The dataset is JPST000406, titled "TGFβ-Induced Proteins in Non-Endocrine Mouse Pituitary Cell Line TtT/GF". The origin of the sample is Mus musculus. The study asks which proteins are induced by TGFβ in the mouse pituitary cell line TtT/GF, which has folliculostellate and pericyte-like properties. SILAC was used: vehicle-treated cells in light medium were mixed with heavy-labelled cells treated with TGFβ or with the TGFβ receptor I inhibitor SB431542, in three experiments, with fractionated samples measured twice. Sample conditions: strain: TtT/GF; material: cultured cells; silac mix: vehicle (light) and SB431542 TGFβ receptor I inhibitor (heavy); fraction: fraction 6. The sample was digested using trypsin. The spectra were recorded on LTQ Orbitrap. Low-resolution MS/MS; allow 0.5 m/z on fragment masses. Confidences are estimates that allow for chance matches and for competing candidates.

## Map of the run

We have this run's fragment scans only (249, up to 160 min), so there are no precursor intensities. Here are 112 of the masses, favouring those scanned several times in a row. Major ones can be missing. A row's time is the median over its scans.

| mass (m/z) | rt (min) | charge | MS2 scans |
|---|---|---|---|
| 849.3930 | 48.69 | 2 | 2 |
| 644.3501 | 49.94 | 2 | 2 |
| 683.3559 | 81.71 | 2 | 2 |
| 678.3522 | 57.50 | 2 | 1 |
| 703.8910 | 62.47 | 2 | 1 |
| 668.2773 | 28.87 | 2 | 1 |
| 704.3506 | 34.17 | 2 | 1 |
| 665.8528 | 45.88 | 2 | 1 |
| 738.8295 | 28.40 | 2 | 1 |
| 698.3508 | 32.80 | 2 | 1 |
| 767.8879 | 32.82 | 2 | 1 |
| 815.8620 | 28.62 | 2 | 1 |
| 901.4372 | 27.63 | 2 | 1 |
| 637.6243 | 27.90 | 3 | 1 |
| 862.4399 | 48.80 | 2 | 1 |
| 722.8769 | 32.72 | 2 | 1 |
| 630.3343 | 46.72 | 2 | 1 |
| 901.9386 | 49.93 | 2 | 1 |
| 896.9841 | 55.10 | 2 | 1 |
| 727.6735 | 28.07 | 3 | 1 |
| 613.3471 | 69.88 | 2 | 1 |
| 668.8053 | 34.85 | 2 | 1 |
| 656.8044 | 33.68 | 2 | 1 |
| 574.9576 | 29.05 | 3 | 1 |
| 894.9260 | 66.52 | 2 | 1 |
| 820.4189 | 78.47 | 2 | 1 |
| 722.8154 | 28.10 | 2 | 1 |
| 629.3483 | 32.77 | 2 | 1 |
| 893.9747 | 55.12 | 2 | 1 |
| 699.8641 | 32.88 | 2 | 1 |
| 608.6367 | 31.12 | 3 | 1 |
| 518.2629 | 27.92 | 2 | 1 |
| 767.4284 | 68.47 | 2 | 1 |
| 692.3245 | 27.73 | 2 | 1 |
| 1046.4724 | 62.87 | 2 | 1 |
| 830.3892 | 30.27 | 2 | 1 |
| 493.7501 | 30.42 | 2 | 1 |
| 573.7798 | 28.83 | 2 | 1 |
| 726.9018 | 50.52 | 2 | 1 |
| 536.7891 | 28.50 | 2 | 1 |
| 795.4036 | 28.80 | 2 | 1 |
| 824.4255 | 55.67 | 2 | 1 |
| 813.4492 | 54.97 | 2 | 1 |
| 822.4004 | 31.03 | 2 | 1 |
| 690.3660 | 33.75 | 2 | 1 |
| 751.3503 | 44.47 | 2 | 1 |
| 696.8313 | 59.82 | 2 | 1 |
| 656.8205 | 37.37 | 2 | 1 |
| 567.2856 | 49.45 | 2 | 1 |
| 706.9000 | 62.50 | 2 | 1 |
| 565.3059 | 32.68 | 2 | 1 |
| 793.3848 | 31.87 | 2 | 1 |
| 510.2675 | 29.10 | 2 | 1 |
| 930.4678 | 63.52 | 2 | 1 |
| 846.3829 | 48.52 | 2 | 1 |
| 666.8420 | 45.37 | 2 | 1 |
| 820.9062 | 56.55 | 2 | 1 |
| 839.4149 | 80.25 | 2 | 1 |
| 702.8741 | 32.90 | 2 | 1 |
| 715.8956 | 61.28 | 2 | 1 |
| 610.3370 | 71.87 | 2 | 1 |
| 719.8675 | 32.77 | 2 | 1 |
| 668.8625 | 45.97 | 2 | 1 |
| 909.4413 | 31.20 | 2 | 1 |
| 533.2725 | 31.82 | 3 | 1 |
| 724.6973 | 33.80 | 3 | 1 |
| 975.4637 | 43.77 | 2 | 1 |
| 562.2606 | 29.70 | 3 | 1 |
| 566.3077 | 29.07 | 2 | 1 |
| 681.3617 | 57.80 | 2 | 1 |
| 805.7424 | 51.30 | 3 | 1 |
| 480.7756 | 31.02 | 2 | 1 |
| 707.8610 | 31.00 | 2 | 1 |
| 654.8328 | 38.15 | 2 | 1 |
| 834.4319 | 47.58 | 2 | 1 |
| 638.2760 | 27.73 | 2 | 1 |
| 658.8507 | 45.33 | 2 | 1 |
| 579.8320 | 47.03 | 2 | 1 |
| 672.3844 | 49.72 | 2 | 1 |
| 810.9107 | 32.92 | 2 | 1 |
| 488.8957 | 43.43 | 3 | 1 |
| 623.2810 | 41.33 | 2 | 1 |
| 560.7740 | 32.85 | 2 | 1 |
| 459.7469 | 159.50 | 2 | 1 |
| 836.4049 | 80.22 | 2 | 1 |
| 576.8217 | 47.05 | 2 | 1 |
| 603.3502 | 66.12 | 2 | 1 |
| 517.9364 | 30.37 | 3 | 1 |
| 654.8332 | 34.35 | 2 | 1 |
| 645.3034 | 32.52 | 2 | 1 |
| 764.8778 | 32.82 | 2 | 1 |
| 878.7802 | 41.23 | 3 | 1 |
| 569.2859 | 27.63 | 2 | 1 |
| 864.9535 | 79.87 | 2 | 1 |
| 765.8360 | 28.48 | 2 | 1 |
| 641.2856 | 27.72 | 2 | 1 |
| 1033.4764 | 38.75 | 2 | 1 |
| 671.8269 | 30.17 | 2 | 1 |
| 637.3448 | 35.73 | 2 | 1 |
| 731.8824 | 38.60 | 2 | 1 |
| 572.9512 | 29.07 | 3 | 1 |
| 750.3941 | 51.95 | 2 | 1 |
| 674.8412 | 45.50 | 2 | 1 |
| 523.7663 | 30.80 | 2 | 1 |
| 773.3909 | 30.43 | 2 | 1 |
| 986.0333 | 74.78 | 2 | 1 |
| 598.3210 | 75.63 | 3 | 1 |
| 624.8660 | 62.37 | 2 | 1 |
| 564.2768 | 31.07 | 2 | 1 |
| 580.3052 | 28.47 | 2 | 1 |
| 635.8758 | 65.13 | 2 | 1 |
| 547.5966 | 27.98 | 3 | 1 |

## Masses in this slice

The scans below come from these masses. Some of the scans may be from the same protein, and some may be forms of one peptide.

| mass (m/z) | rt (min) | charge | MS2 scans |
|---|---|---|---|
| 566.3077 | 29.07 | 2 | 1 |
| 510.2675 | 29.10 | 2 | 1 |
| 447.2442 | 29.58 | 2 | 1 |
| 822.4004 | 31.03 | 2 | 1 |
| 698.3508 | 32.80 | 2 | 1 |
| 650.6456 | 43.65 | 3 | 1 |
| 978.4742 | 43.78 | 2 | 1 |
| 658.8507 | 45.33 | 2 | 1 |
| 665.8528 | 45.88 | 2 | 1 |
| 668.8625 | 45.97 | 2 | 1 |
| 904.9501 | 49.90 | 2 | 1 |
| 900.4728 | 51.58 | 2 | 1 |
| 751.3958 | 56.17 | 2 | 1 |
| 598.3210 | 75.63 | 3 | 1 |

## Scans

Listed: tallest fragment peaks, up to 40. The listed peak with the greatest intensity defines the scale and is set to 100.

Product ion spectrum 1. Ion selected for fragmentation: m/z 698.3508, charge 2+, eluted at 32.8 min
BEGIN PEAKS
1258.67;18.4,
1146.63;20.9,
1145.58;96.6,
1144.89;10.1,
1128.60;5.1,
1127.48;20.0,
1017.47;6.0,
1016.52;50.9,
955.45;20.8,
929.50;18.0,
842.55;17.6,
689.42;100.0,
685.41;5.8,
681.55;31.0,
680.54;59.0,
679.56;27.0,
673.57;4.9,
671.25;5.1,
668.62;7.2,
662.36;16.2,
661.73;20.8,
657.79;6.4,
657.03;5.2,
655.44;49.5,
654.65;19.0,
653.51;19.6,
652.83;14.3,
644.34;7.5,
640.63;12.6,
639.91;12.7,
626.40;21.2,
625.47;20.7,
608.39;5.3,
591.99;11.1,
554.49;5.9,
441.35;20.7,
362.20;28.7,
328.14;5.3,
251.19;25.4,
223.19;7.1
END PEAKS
Assignments: y2 +FR(+6.02) = 328.14; y3 +I = 441.35; y7 = 842.55; y8 +S = 929.50; y9 +S = 1016.52; y10 +E = 1145.58; y11 +L = 1258.67; b2 +HL = 251.19; b9 = 955.45; b11(2+) +IF = 608.39; y10-H2O = 1127.48; b3-H2O = 362.20; a2 = 223.19; prec-H2O(2+) = 689.42; y9 iso1 = 1017.47; y10 iso1 = 1146.63
Sequence: HLESSGQTDIFR(+6.02) (prob. 0.99)
Protein: Spermatogenesis-defective protein 39 homolog (Vipas39, Q8BGQ1)

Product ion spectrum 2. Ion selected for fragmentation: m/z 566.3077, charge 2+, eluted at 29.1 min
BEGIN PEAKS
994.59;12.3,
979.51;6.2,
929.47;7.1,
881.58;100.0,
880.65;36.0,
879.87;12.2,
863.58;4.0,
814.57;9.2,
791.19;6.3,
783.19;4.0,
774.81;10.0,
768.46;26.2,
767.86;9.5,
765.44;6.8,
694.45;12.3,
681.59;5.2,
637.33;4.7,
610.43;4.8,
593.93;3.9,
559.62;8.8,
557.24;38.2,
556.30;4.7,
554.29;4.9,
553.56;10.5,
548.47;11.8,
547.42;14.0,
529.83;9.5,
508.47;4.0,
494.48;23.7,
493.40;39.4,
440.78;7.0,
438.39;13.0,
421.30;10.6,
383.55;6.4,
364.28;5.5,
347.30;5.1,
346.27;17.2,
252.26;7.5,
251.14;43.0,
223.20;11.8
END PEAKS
Assignments: y2 +VK(+6.02) = 252.26; y4 +GE = 438.39; y5 +D = 553.56; y6 +G = 610.43; y8 +SA = 768.46; y9 +L = 881.58; y10 +L = 994.59; b2 +HL = 251.14; b7 = 694.45; b9 +GE = 880.65; b10 +V = 979.51; y4-NH3 = 421.30; y9-H2O = 863.58; b3-H2O = 346.27; a2 = 223.20; prec-H2O(2+) = 557.24
Sequence: HLLSAGDGEVK(+6.02) (prob. 0.99)
Protein: THO complex subunit 6 homolog (Thoc6, Q5U4D9)

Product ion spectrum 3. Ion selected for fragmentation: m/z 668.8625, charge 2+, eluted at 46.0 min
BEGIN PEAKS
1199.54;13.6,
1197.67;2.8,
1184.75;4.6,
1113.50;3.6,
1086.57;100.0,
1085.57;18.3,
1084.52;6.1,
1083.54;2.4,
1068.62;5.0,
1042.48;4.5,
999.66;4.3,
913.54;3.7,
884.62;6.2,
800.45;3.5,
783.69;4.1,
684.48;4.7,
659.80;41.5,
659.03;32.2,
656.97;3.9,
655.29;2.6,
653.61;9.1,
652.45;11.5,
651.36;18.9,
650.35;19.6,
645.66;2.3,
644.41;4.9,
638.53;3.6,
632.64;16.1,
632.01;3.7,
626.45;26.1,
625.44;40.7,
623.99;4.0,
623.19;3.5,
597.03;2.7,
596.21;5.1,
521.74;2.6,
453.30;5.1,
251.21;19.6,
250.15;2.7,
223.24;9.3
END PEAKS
Assignments: y6 = 684.48; y7 +V = 783.69; y8 +T = 884.62; y9 +D = 999.66; y10 +S = 1086.57; y11 +I = 1199.54; b2 +HI = 251.21; b4 +SD = 453.30; b7 +TVF = 800.45; b8 +L = 913.54; b9 +E = 1042.48; b10 +A = 1113.50; b11 +A = 1184.75; y10-H2O = 1068.62; a2 = 223.24; a6 = 625.44; a10 = 1085.57; prec-H2O(2+) = 659.80
Sequence: HISDTVFLEAAK(+6.02) (prob. 0.99)
Protein: NAD-dependent malic enzyme, mitochondrial (Me2, Q99KE1)

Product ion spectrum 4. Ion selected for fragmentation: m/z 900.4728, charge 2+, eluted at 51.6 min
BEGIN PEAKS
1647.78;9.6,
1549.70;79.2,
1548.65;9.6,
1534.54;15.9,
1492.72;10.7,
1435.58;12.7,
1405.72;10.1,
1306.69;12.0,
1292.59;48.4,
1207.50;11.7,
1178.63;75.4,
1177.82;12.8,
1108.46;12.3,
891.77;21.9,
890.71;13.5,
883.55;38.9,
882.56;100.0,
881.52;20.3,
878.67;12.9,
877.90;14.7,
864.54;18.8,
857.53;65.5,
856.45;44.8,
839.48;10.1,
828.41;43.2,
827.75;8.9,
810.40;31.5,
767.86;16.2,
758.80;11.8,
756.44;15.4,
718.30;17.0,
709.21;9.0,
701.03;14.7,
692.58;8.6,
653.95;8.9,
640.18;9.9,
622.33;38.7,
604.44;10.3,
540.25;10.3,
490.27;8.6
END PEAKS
Assignments: y6 = 692.58; y10 = 1178.63; y11 +N = 1292.59; y12 +I = 1405.72; y13 +S = 1492.72; y14 +G = 1549.70; b6 = 622.33; b10 = 1108.46; b11 +V = 1207.50; b12 +V = 1306.69; b12(2+) = 653.95; b13 +E = 1435.58; b13(2+) = 718.30; b14 +V = 1534.54; b14(2+) = 767.86; b15 +I = 1647.78; b5-H2O = 490.27; b11(2+) or b6-H2O = 604.44; prec-H2O(2+) = 891.77
Sequence: HIGSINPNC(+57.02)DVVEVIK(+6.02) (prob. 0.99)
Protein: [Pyruvate dehydrogenase (acetyl-transferring)] kinase isozyme 1, mitochondrial (Pdk1, Q8BFP9)

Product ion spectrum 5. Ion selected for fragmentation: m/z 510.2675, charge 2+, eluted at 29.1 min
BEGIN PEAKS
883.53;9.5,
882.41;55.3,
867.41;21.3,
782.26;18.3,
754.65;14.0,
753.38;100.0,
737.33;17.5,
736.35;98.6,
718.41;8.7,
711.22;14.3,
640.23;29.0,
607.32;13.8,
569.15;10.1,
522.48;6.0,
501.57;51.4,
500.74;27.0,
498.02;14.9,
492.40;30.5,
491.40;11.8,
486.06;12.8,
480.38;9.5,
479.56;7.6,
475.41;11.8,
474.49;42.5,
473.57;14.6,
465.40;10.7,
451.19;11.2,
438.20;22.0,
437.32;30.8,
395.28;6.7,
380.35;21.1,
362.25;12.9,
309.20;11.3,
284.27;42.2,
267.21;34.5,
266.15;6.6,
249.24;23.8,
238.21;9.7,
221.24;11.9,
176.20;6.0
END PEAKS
Assignments: y2 +MK(+6.02) = 284.27; y5 +QVE = 640.23; y6 +L = 753.38; y7 +E = 882.41; b2 +HE = 267.21; b3 +L = 380.35; b5 +QV = 607.32; b6 +E = 736.35; b7 +M = 867.41; y2-H2O = 266.15; y3-H2O = 395.28; b2-H2O = 249.24; b3-H2O = 362.25; b6-H2O = 718.41; prec-H2O(2+) = 501.57; b6 iso1 = 737.33; y7 iso1 = 883.53
Sequence: HELQVEMK(+6.02) (prob. 0.99)
Protein: Protein diaphanous homolog 1 (Diaph1, O08808)

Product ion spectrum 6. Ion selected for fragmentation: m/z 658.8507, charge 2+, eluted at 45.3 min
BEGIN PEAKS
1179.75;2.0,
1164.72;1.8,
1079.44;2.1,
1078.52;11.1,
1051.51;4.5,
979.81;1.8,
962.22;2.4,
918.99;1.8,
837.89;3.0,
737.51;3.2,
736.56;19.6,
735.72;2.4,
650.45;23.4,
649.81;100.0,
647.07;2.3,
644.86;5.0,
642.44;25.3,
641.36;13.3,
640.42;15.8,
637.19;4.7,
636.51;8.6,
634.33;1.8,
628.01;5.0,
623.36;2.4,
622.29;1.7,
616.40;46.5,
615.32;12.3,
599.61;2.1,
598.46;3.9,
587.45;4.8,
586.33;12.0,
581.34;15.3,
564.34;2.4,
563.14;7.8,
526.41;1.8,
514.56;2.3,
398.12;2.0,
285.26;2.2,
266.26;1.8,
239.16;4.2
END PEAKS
Assignments: y2 +LK(+6.02) = 266.26; y4 +ME = 526.41; y6 +PL = 736.56; y9 +VQD = 1078.52; b2 +HT = 239.16; b5 +VQD = 581.34; b9 = 1051.51; prec-H2O(2+) = 649.81; y6 iso1 = 737.51; y9 iso1 = 1079.44
Sequence: HTVQDPLMELK(+6.02) (prob. 0.99)
Protein: Dystonin (Dst, Q91ZU6)

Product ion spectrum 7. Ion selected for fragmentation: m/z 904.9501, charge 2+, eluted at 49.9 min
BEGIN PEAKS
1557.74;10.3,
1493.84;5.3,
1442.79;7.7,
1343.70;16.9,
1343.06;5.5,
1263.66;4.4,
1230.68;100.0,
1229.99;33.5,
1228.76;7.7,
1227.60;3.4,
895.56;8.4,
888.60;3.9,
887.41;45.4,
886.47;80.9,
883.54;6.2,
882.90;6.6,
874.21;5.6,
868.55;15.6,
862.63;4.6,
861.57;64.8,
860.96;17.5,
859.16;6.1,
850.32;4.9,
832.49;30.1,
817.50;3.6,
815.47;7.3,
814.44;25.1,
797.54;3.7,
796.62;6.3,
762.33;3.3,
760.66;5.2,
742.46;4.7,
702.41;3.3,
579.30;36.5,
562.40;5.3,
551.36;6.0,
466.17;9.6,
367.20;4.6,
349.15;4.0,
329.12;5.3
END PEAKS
Assignments: y6 = 702.41; y11 = 1230.68; y12 +I = 1343.70; y13 +V = 1442.79; y14 +D = 1557.74; b3 +HND = 367.20; b4 +V = 466.17; b5 +I = 579.30; b12 = 1263.66; b14 +TE = 1493.84; y8-H2O = 883.54; b3-H2O = 349.15; b5-NH3 = 562.40; a5 = 551.36; prec-H2O(2+) = 895.56
Sequence: HNDVIPTMAQGVTEYK(+6.02) (prob. 0.90)
Protein: [Pyruvate dehydrogenase (acetyl-transferring)] kinase isozyme 1, mitochondrial (Pdk1, Q8BFP9)

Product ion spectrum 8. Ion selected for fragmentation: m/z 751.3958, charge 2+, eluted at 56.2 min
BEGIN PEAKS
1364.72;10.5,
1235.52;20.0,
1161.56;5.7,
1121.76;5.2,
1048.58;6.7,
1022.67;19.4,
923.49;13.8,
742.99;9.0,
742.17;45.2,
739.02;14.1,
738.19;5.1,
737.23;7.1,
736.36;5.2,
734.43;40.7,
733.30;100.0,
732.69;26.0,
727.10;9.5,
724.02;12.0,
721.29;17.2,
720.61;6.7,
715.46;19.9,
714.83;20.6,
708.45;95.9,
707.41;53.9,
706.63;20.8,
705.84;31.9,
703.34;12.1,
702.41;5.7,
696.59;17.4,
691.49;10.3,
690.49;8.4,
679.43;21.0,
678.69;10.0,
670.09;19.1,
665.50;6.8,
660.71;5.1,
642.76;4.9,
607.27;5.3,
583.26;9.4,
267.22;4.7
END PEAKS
Assignments: y4 = 583.26; y5 +I = 696.59; y7 +NL = 923.49; y8 +V = 1022.67; y9 +V = 1121.76; y10 +N = 1235.52; y11 +E = 1364.72; b2 +HE = 267.22; b9 = 1048.58; b10 +I = 1161.56; y5-NH3 = 679.43; a6 = 665.50; prec-H2O(2+) = 742.17
Sequence: HENVVNLIEIC(+57.02)R(+6.02) (prob. 0.99)
Protein: Cyclin-dependent kinase 9 (Cdk9, Q99J95)

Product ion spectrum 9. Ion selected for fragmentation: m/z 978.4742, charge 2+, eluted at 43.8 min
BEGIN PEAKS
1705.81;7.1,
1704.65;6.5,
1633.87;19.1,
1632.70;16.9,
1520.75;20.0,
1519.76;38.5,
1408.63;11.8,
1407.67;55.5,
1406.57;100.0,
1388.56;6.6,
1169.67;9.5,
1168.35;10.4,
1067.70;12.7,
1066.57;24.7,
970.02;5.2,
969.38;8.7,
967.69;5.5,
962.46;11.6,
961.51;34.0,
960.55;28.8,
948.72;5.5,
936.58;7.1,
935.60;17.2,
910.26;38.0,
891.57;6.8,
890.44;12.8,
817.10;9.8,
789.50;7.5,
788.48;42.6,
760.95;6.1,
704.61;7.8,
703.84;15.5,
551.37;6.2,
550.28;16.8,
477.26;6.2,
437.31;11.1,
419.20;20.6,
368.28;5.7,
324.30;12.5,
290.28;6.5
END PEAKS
Assignments: y7 = 788.48; y9 +YD = 1066.57; y12 +PQD = 1406.57; y12(2+) = 703.84; y13 +L = 1519.76; y14 +I = 1632.70; y14(2+) = 817.10; y15(2+) +W = 910.26; b2 +HW = 324.30; b3 +I = 437.31; b4 +L = 550.28; b7 +PQD = 890.44; b9 +YD = 1168.35; b14 = 1704.65; y12-H2O = 1388.56; b3-H2O = 419.20; prec-H2O(2+) = 969.38; b4 iso1 = 551.37; y7 iso1 = 789.50; b7 iso1 = 891.57; y9 iso1 = 1067.70; y12 iso1 = 1407.67; y13 iso1 = 1520.75; y14 iso1 = 1633.87; b14 iso1 = 1705.81
Sequence: HWILPQDYDHAQAEAR(+6.02) (prob. 0.90)
Protein: Reticulocalbin-1 (Rcn1, Q05186)

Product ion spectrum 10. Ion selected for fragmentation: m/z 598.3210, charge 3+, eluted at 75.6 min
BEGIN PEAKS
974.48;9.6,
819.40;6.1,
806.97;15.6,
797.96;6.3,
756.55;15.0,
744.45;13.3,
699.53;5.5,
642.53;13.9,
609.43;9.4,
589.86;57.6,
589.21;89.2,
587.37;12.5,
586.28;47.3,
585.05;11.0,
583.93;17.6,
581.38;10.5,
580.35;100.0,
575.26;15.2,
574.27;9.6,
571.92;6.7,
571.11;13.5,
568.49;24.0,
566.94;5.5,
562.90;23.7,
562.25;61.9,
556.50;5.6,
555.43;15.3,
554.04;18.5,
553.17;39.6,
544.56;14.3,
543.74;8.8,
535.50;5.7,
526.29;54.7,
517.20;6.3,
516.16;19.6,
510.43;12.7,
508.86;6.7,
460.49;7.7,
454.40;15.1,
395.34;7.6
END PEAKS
Assignments: y3 +ITR(+6.02) = 395.34; y4 +D = 510.43; y6 +FS = 744.45; y8 +TE = 974.48; y9(2+) +I = 544.56; b6 = 609.43; b12(2+) = 642.53; b14(2+) +DI = 756.55; b15(2+) +T = 806.97; y5-NH3 = 580.35; y9-H2O(2+) = 535.50; y10-H2O(2+) = 583.93; b11-H2O(2+) = 589.86; b15-H2O(2+) = 797.96; y5-NH3 iso1 = 581.38
Sequence: HASSILPITEFSDITR(+6.02) (prob. 0.99)
Protein: Lamina-associated polypeptide 2, isoforms beta/delta/epsilon/gamma (Tmpo, Q61029)

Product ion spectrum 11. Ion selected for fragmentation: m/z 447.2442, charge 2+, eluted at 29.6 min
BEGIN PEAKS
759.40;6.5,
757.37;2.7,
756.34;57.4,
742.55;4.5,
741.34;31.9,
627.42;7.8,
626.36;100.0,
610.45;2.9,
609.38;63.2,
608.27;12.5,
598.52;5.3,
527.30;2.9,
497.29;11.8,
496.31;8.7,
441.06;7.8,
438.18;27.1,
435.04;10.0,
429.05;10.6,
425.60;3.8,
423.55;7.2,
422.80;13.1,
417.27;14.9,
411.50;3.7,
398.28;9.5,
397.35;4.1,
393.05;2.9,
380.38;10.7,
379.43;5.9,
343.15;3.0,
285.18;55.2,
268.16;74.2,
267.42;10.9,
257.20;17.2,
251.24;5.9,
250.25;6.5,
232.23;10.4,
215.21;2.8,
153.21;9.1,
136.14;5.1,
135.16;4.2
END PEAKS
Assignments: y1 +K(+6.02) = 153.21; y2 +D = 268.16; y3 +E = 397.35; y4 +V = 496.31; y5 +L = 609.38; y6 +F = 756.34; b2 +HF = 285.18; b3 +L = 398.28; b4 +V = 497.29; b5 +E = 626.36; b6 +D = 741.34; y1-H2O = 135.16; y1-NH3 = 136.14; y2-H2O = 250.25; b3-H2O = 380.38; b5-H2O = 608.27; a2 = 257.20; prec-H2O(2+) = 438.18; y5 iso1 = 610.45; b5 iso1 = 627.42; y6 iso1 = 757.37
Sequence: HFLVEDK(+6.02) (prob. 0.99)
Protein: SEC24 homolog C, COPII coat complex component (Sec24c, G3X972)

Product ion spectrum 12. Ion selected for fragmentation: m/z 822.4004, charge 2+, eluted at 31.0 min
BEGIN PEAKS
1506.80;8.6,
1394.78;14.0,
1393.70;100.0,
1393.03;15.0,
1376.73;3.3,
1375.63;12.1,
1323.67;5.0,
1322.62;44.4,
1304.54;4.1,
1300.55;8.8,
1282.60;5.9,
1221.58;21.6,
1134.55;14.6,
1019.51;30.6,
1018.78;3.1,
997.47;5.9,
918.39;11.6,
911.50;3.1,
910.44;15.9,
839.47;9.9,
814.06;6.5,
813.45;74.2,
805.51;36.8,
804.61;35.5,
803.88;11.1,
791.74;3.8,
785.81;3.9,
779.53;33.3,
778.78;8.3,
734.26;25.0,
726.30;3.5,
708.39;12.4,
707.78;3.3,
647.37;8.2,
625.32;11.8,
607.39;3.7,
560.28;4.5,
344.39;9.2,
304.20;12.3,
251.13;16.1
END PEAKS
Assignments: y2 +YR(+6.02) = 344.39; y4 +SE = 560.28; y5 +S = 647.37; y6 +S = 734.26; y7 +A = 805.51; y8 +L = 918.39; y9 +T = 1019.51; y10 +D = 1134.55; y11 +S = 1221.58; y12 +T = 1322.62; y13 +A = 1393.70; y14 +L = 1506.80; b2 +HL = 251.13; b6 = 625.32; b7 +T = 726.30; b8 +L = 839.47; b9 +A = 910.44; b10 +S = 997.47; b13 +SSE = 1300.55; y12-H2O = 1304.54; y13-H2O = 1375.63; b3-H2O = 304.20; b6-H2O = 607.39; b7-H2O = 708.39; b13-H2O = 1282.60; prec-H2O(2+) = 813.45; b9 iso1 = 911.50; y12 iso1 = 1323.67; y13 iso1 = 1394.78
Sequence: HLATSDTLASSSEYR(+6.02) (prob. 0.99)
Protein: Endoplasmic reticulum metallopeptidase 1 (Ermp1, Q3UVK0)

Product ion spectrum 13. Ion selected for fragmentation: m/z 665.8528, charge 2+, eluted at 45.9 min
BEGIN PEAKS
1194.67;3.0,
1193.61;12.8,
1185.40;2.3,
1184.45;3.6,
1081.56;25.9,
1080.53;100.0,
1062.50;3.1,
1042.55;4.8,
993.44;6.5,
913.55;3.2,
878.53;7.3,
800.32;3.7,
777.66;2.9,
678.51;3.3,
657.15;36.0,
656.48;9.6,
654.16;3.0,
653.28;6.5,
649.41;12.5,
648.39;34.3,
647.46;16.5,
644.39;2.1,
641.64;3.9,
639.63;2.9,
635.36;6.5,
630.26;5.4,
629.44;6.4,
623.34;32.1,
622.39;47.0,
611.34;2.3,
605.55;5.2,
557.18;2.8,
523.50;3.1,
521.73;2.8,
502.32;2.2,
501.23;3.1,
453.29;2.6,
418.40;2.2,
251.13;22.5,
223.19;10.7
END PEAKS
Relative to scan 3, the neutral mass is about 6.02 Da lighter. Shared peaks include that scan's b2, b4, b7, b8, b9 and b11. Shifted by that mass: scan 3's y6 to 678.51, y8 to 878.53, y9 to 993.44, y10 to 1080.53, y11 to 1193.61.
Assignments: y4 = 418.40; y6 +FL = 678.51; y8 +TV = 878.53; y9 +D = 993.44; y10 +S = 1080.53; y11 +I = 1193.61; b2 +HI = 251.13; b4 +SD = 453.29; b6 +TV = 653.28; b7 +F = 800.32; b8 +L = 913.55; b9 +E = 1042.55; b11 +AA = 1184.45; y10-H2O = 1062.50; b6-H2O = 635.36; a2 = 223.19; prec-H2O(2+) = 657.15; b6 iso1 = 654.16; y10 iso1 = 1081.56; b11 iso1 = 1185.40; y11 iso1 = 1194.67
Sequence: HISDTVFLEAAK (prob. 0.99)
Protein: NAD-dependent malic enzyme, mitochondrial (Me2, Q99KE1)

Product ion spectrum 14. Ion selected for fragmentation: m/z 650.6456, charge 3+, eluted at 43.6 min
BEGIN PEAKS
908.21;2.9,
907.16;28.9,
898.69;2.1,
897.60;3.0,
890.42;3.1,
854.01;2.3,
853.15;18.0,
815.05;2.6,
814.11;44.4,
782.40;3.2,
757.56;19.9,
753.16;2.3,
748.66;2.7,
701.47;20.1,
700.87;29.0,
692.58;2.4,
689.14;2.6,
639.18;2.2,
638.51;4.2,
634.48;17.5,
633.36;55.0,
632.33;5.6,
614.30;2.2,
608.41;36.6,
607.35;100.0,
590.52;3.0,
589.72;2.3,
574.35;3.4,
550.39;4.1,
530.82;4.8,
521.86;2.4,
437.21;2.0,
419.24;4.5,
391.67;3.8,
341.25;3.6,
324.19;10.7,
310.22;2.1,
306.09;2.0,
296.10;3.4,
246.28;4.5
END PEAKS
Relative to scan 9, the neutral mass is about 6.02 Da lighter. The peaks in common include that scan's b2, b3, b4 and b7. Shifted by that mass, divided by the ion's charge: that scan's y7 to 782.40, y12(2+) to 700.87, y14(2+) to 814.11, y15(2+) to 907.16.
Assignments: y2 +AR = 246.28; y5 +QAE = 574.35; y7 +HA = 782.40; y8 +D = 897.60; y9(2+) +Y = 530.82; y12(2+) +PQD = 700.87; y13(2+) +L = 757.56; y14(2+) +I = 814.11; y15(2+) +W = 907.16; b2 +HW = 324.19; b3 +I = 437.21; b4 +L = 550.39; b7 +PQD = 890.42; b14(2+) = 853.15; b3-H2O = 419.24; y8 iso1 = 898.69
Sequence: HWILPQDYDHAQAEAR (prob. 0.99)
Protein: Reticulocalbin-1 (Rcn1, Q05186)

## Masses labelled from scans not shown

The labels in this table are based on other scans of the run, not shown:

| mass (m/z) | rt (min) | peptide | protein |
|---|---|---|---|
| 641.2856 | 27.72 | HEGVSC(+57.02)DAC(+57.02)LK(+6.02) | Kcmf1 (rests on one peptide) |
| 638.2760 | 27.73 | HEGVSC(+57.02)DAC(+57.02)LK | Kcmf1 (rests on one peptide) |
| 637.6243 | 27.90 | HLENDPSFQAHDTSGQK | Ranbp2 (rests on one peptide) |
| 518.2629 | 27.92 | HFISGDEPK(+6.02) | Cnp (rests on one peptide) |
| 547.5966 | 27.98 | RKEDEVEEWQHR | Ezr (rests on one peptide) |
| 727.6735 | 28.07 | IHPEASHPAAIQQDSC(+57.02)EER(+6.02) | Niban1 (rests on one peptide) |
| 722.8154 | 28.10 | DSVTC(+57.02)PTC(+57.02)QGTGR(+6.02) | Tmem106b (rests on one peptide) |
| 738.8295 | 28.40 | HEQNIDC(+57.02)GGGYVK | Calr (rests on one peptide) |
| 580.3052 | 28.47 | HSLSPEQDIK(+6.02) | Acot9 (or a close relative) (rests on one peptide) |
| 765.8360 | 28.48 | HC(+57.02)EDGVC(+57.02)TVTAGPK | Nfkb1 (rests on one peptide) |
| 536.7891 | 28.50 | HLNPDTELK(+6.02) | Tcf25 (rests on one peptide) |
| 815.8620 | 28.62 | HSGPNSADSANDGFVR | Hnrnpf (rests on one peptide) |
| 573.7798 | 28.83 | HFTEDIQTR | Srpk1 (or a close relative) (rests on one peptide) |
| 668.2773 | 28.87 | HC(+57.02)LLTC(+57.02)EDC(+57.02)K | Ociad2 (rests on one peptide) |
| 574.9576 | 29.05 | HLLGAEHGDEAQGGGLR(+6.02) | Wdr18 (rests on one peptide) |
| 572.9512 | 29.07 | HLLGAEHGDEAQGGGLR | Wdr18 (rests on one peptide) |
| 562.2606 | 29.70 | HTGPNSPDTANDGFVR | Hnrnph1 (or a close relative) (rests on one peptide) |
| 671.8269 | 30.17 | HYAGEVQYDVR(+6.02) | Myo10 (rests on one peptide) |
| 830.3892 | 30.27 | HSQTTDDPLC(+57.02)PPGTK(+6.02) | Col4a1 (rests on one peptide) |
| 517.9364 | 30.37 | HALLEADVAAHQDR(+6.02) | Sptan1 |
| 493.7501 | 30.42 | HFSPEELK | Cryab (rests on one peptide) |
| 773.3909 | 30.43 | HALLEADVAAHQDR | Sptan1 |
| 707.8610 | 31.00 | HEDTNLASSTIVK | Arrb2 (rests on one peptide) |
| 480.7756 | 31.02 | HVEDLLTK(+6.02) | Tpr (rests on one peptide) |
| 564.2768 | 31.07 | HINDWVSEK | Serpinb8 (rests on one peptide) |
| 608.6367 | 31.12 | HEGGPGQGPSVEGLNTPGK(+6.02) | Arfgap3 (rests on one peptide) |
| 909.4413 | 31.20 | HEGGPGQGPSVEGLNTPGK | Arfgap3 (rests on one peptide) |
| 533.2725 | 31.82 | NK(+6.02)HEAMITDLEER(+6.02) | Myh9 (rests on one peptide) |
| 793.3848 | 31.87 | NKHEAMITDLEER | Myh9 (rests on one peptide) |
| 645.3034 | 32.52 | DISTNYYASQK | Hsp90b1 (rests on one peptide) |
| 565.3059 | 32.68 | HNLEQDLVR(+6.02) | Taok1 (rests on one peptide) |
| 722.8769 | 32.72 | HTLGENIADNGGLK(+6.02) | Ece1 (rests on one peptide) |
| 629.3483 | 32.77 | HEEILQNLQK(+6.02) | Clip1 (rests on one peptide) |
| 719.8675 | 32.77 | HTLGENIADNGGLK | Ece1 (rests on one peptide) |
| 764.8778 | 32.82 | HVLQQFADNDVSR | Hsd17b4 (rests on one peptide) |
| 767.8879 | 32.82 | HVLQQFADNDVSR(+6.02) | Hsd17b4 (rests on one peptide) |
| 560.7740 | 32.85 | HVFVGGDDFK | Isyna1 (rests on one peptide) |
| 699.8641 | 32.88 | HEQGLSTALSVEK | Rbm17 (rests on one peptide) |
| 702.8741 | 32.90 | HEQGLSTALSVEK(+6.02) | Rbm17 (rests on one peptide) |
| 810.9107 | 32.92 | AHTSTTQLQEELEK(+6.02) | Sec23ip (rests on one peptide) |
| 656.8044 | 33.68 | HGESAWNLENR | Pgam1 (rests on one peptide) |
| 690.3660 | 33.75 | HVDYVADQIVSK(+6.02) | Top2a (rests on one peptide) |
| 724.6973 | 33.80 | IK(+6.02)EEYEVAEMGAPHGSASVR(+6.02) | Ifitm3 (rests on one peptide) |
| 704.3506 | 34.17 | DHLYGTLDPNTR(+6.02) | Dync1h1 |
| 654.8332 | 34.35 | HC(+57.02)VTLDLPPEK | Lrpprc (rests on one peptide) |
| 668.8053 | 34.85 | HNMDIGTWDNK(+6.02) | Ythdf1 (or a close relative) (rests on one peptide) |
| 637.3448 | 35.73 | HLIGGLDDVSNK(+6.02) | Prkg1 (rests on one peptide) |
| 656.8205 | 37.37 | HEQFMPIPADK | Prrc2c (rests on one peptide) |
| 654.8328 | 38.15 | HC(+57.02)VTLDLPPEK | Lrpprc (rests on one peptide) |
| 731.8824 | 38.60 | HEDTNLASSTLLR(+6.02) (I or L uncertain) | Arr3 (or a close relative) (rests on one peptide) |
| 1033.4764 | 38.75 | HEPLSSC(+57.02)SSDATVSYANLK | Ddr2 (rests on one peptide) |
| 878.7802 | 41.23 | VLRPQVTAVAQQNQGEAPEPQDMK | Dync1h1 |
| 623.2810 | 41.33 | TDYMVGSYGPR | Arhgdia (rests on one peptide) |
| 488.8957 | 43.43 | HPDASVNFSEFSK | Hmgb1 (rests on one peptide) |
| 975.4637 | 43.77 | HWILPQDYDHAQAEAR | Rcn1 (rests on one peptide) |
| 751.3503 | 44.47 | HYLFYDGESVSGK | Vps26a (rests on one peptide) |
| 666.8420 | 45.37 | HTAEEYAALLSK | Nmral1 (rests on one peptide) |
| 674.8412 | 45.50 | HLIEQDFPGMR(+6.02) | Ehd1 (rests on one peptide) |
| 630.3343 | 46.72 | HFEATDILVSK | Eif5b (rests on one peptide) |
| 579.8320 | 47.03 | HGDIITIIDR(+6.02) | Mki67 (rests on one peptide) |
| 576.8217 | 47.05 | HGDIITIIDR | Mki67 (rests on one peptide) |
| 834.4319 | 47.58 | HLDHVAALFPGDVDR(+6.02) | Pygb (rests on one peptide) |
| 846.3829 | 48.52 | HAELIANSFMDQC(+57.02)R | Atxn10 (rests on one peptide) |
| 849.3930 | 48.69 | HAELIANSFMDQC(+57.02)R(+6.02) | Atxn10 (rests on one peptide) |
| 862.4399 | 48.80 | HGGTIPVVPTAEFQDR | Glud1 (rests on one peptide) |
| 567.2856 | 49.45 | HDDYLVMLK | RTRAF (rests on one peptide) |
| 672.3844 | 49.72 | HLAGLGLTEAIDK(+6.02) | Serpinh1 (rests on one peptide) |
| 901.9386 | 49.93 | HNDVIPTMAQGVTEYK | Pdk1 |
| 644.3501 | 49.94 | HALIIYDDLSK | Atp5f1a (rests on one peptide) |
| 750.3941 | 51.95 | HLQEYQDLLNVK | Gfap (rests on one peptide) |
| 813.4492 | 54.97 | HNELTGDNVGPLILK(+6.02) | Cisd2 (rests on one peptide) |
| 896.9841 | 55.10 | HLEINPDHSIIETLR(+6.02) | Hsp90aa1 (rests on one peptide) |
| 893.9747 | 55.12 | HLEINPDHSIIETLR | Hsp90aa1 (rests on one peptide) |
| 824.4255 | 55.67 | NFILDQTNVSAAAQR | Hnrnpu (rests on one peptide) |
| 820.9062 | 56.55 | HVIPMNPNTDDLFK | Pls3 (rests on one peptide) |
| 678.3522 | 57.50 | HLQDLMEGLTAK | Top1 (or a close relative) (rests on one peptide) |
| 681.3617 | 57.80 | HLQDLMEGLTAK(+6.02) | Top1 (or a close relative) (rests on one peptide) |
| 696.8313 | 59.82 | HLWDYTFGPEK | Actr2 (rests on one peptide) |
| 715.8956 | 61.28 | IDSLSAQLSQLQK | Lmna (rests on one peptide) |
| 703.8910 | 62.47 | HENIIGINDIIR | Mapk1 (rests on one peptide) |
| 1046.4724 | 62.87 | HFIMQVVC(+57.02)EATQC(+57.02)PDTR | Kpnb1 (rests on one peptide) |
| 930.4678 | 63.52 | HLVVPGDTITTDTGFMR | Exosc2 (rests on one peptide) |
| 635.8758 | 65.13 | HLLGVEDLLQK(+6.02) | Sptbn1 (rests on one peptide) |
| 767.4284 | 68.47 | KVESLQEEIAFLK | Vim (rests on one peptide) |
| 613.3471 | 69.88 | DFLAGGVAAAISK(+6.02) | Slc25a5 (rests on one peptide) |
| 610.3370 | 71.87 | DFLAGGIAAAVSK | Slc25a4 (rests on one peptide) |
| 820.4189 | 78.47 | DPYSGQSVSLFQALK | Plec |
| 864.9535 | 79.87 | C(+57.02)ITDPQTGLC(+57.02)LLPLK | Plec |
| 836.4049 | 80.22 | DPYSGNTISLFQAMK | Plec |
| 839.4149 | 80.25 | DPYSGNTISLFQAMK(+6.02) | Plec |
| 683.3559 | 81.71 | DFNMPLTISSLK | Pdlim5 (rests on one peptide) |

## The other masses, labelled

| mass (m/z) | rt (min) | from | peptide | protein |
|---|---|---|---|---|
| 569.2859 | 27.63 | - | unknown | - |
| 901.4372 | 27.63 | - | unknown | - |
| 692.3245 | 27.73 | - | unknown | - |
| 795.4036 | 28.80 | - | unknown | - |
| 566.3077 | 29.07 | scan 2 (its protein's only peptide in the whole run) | HLLSAGDGEVK(+6.02) | Thoc6 (rests on one peptide) |
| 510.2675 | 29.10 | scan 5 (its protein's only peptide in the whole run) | HELQVEMK(+6.02) | Diaph1 (rests on one peptide) |
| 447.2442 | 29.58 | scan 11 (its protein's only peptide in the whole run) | HFLVEDK(+6.02) | Sec24c (rests on one peptide) |
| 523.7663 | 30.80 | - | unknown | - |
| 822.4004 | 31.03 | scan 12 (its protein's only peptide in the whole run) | HLATSDTLASSSEYR(+6.02) | Ermp1 (rests on one peptide) |
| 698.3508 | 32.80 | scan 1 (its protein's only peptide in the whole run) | HLESSGQTDIFR(+6.02) | Vipas39 (rests on one peptide) |
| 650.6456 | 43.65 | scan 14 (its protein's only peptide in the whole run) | HWILPQDYDHAQAEAR | Rcn1 (rests on one peptide) |
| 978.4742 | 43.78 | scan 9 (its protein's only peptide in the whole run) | HWILPQDYDHAQAEAR(+6.02) | Rcn1 (rests on one peptide) |
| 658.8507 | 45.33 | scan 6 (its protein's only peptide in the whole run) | HTVQDPLMELK(+6.02) | Dst (rests on one peptide) |
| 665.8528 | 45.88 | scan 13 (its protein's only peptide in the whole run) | HISDTVFLEAAK | Me2 (rests on one peptide) |
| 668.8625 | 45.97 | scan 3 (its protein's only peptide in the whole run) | HISDTVFLEAAK(+6.02) | Me2 (rests on one peptide) |
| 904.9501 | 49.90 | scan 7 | HNDVIPTMAQGVTEYK(+6.02) | Pdk1 |
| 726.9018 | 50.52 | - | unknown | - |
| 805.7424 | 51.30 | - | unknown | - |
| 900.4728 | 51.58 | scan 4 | HIGSINPNC(+57.02)DVVEVIK(+6.02) | Pdk1 |
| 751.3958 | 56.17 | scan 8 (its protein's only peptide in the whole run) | HENVVNLIEIC(+57.02)R(+6.02) | Cdk9 (rests on one peptide) |
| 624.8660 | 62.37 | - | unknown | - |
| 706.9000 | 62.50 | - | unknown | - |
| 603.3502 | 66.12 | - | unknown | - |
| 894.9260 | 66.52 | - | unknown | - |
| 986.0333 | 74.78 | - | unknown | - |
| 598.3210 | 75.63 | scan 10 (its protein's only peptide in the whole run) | HASSILPITEFSDITR(+6.02) | Tmpo (rests on one peptide) |
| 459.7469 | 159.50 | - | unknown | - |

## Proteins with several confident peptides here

- Scans 4 and 7: 2 peptides of [Pyruvate dehydrogenase (acetyl-transferring)] kinase isozyme 1, mitochondrial (Pdk1, Q8BFP9). These scans cover residues 149-164 and 213-228 of its 434 residues.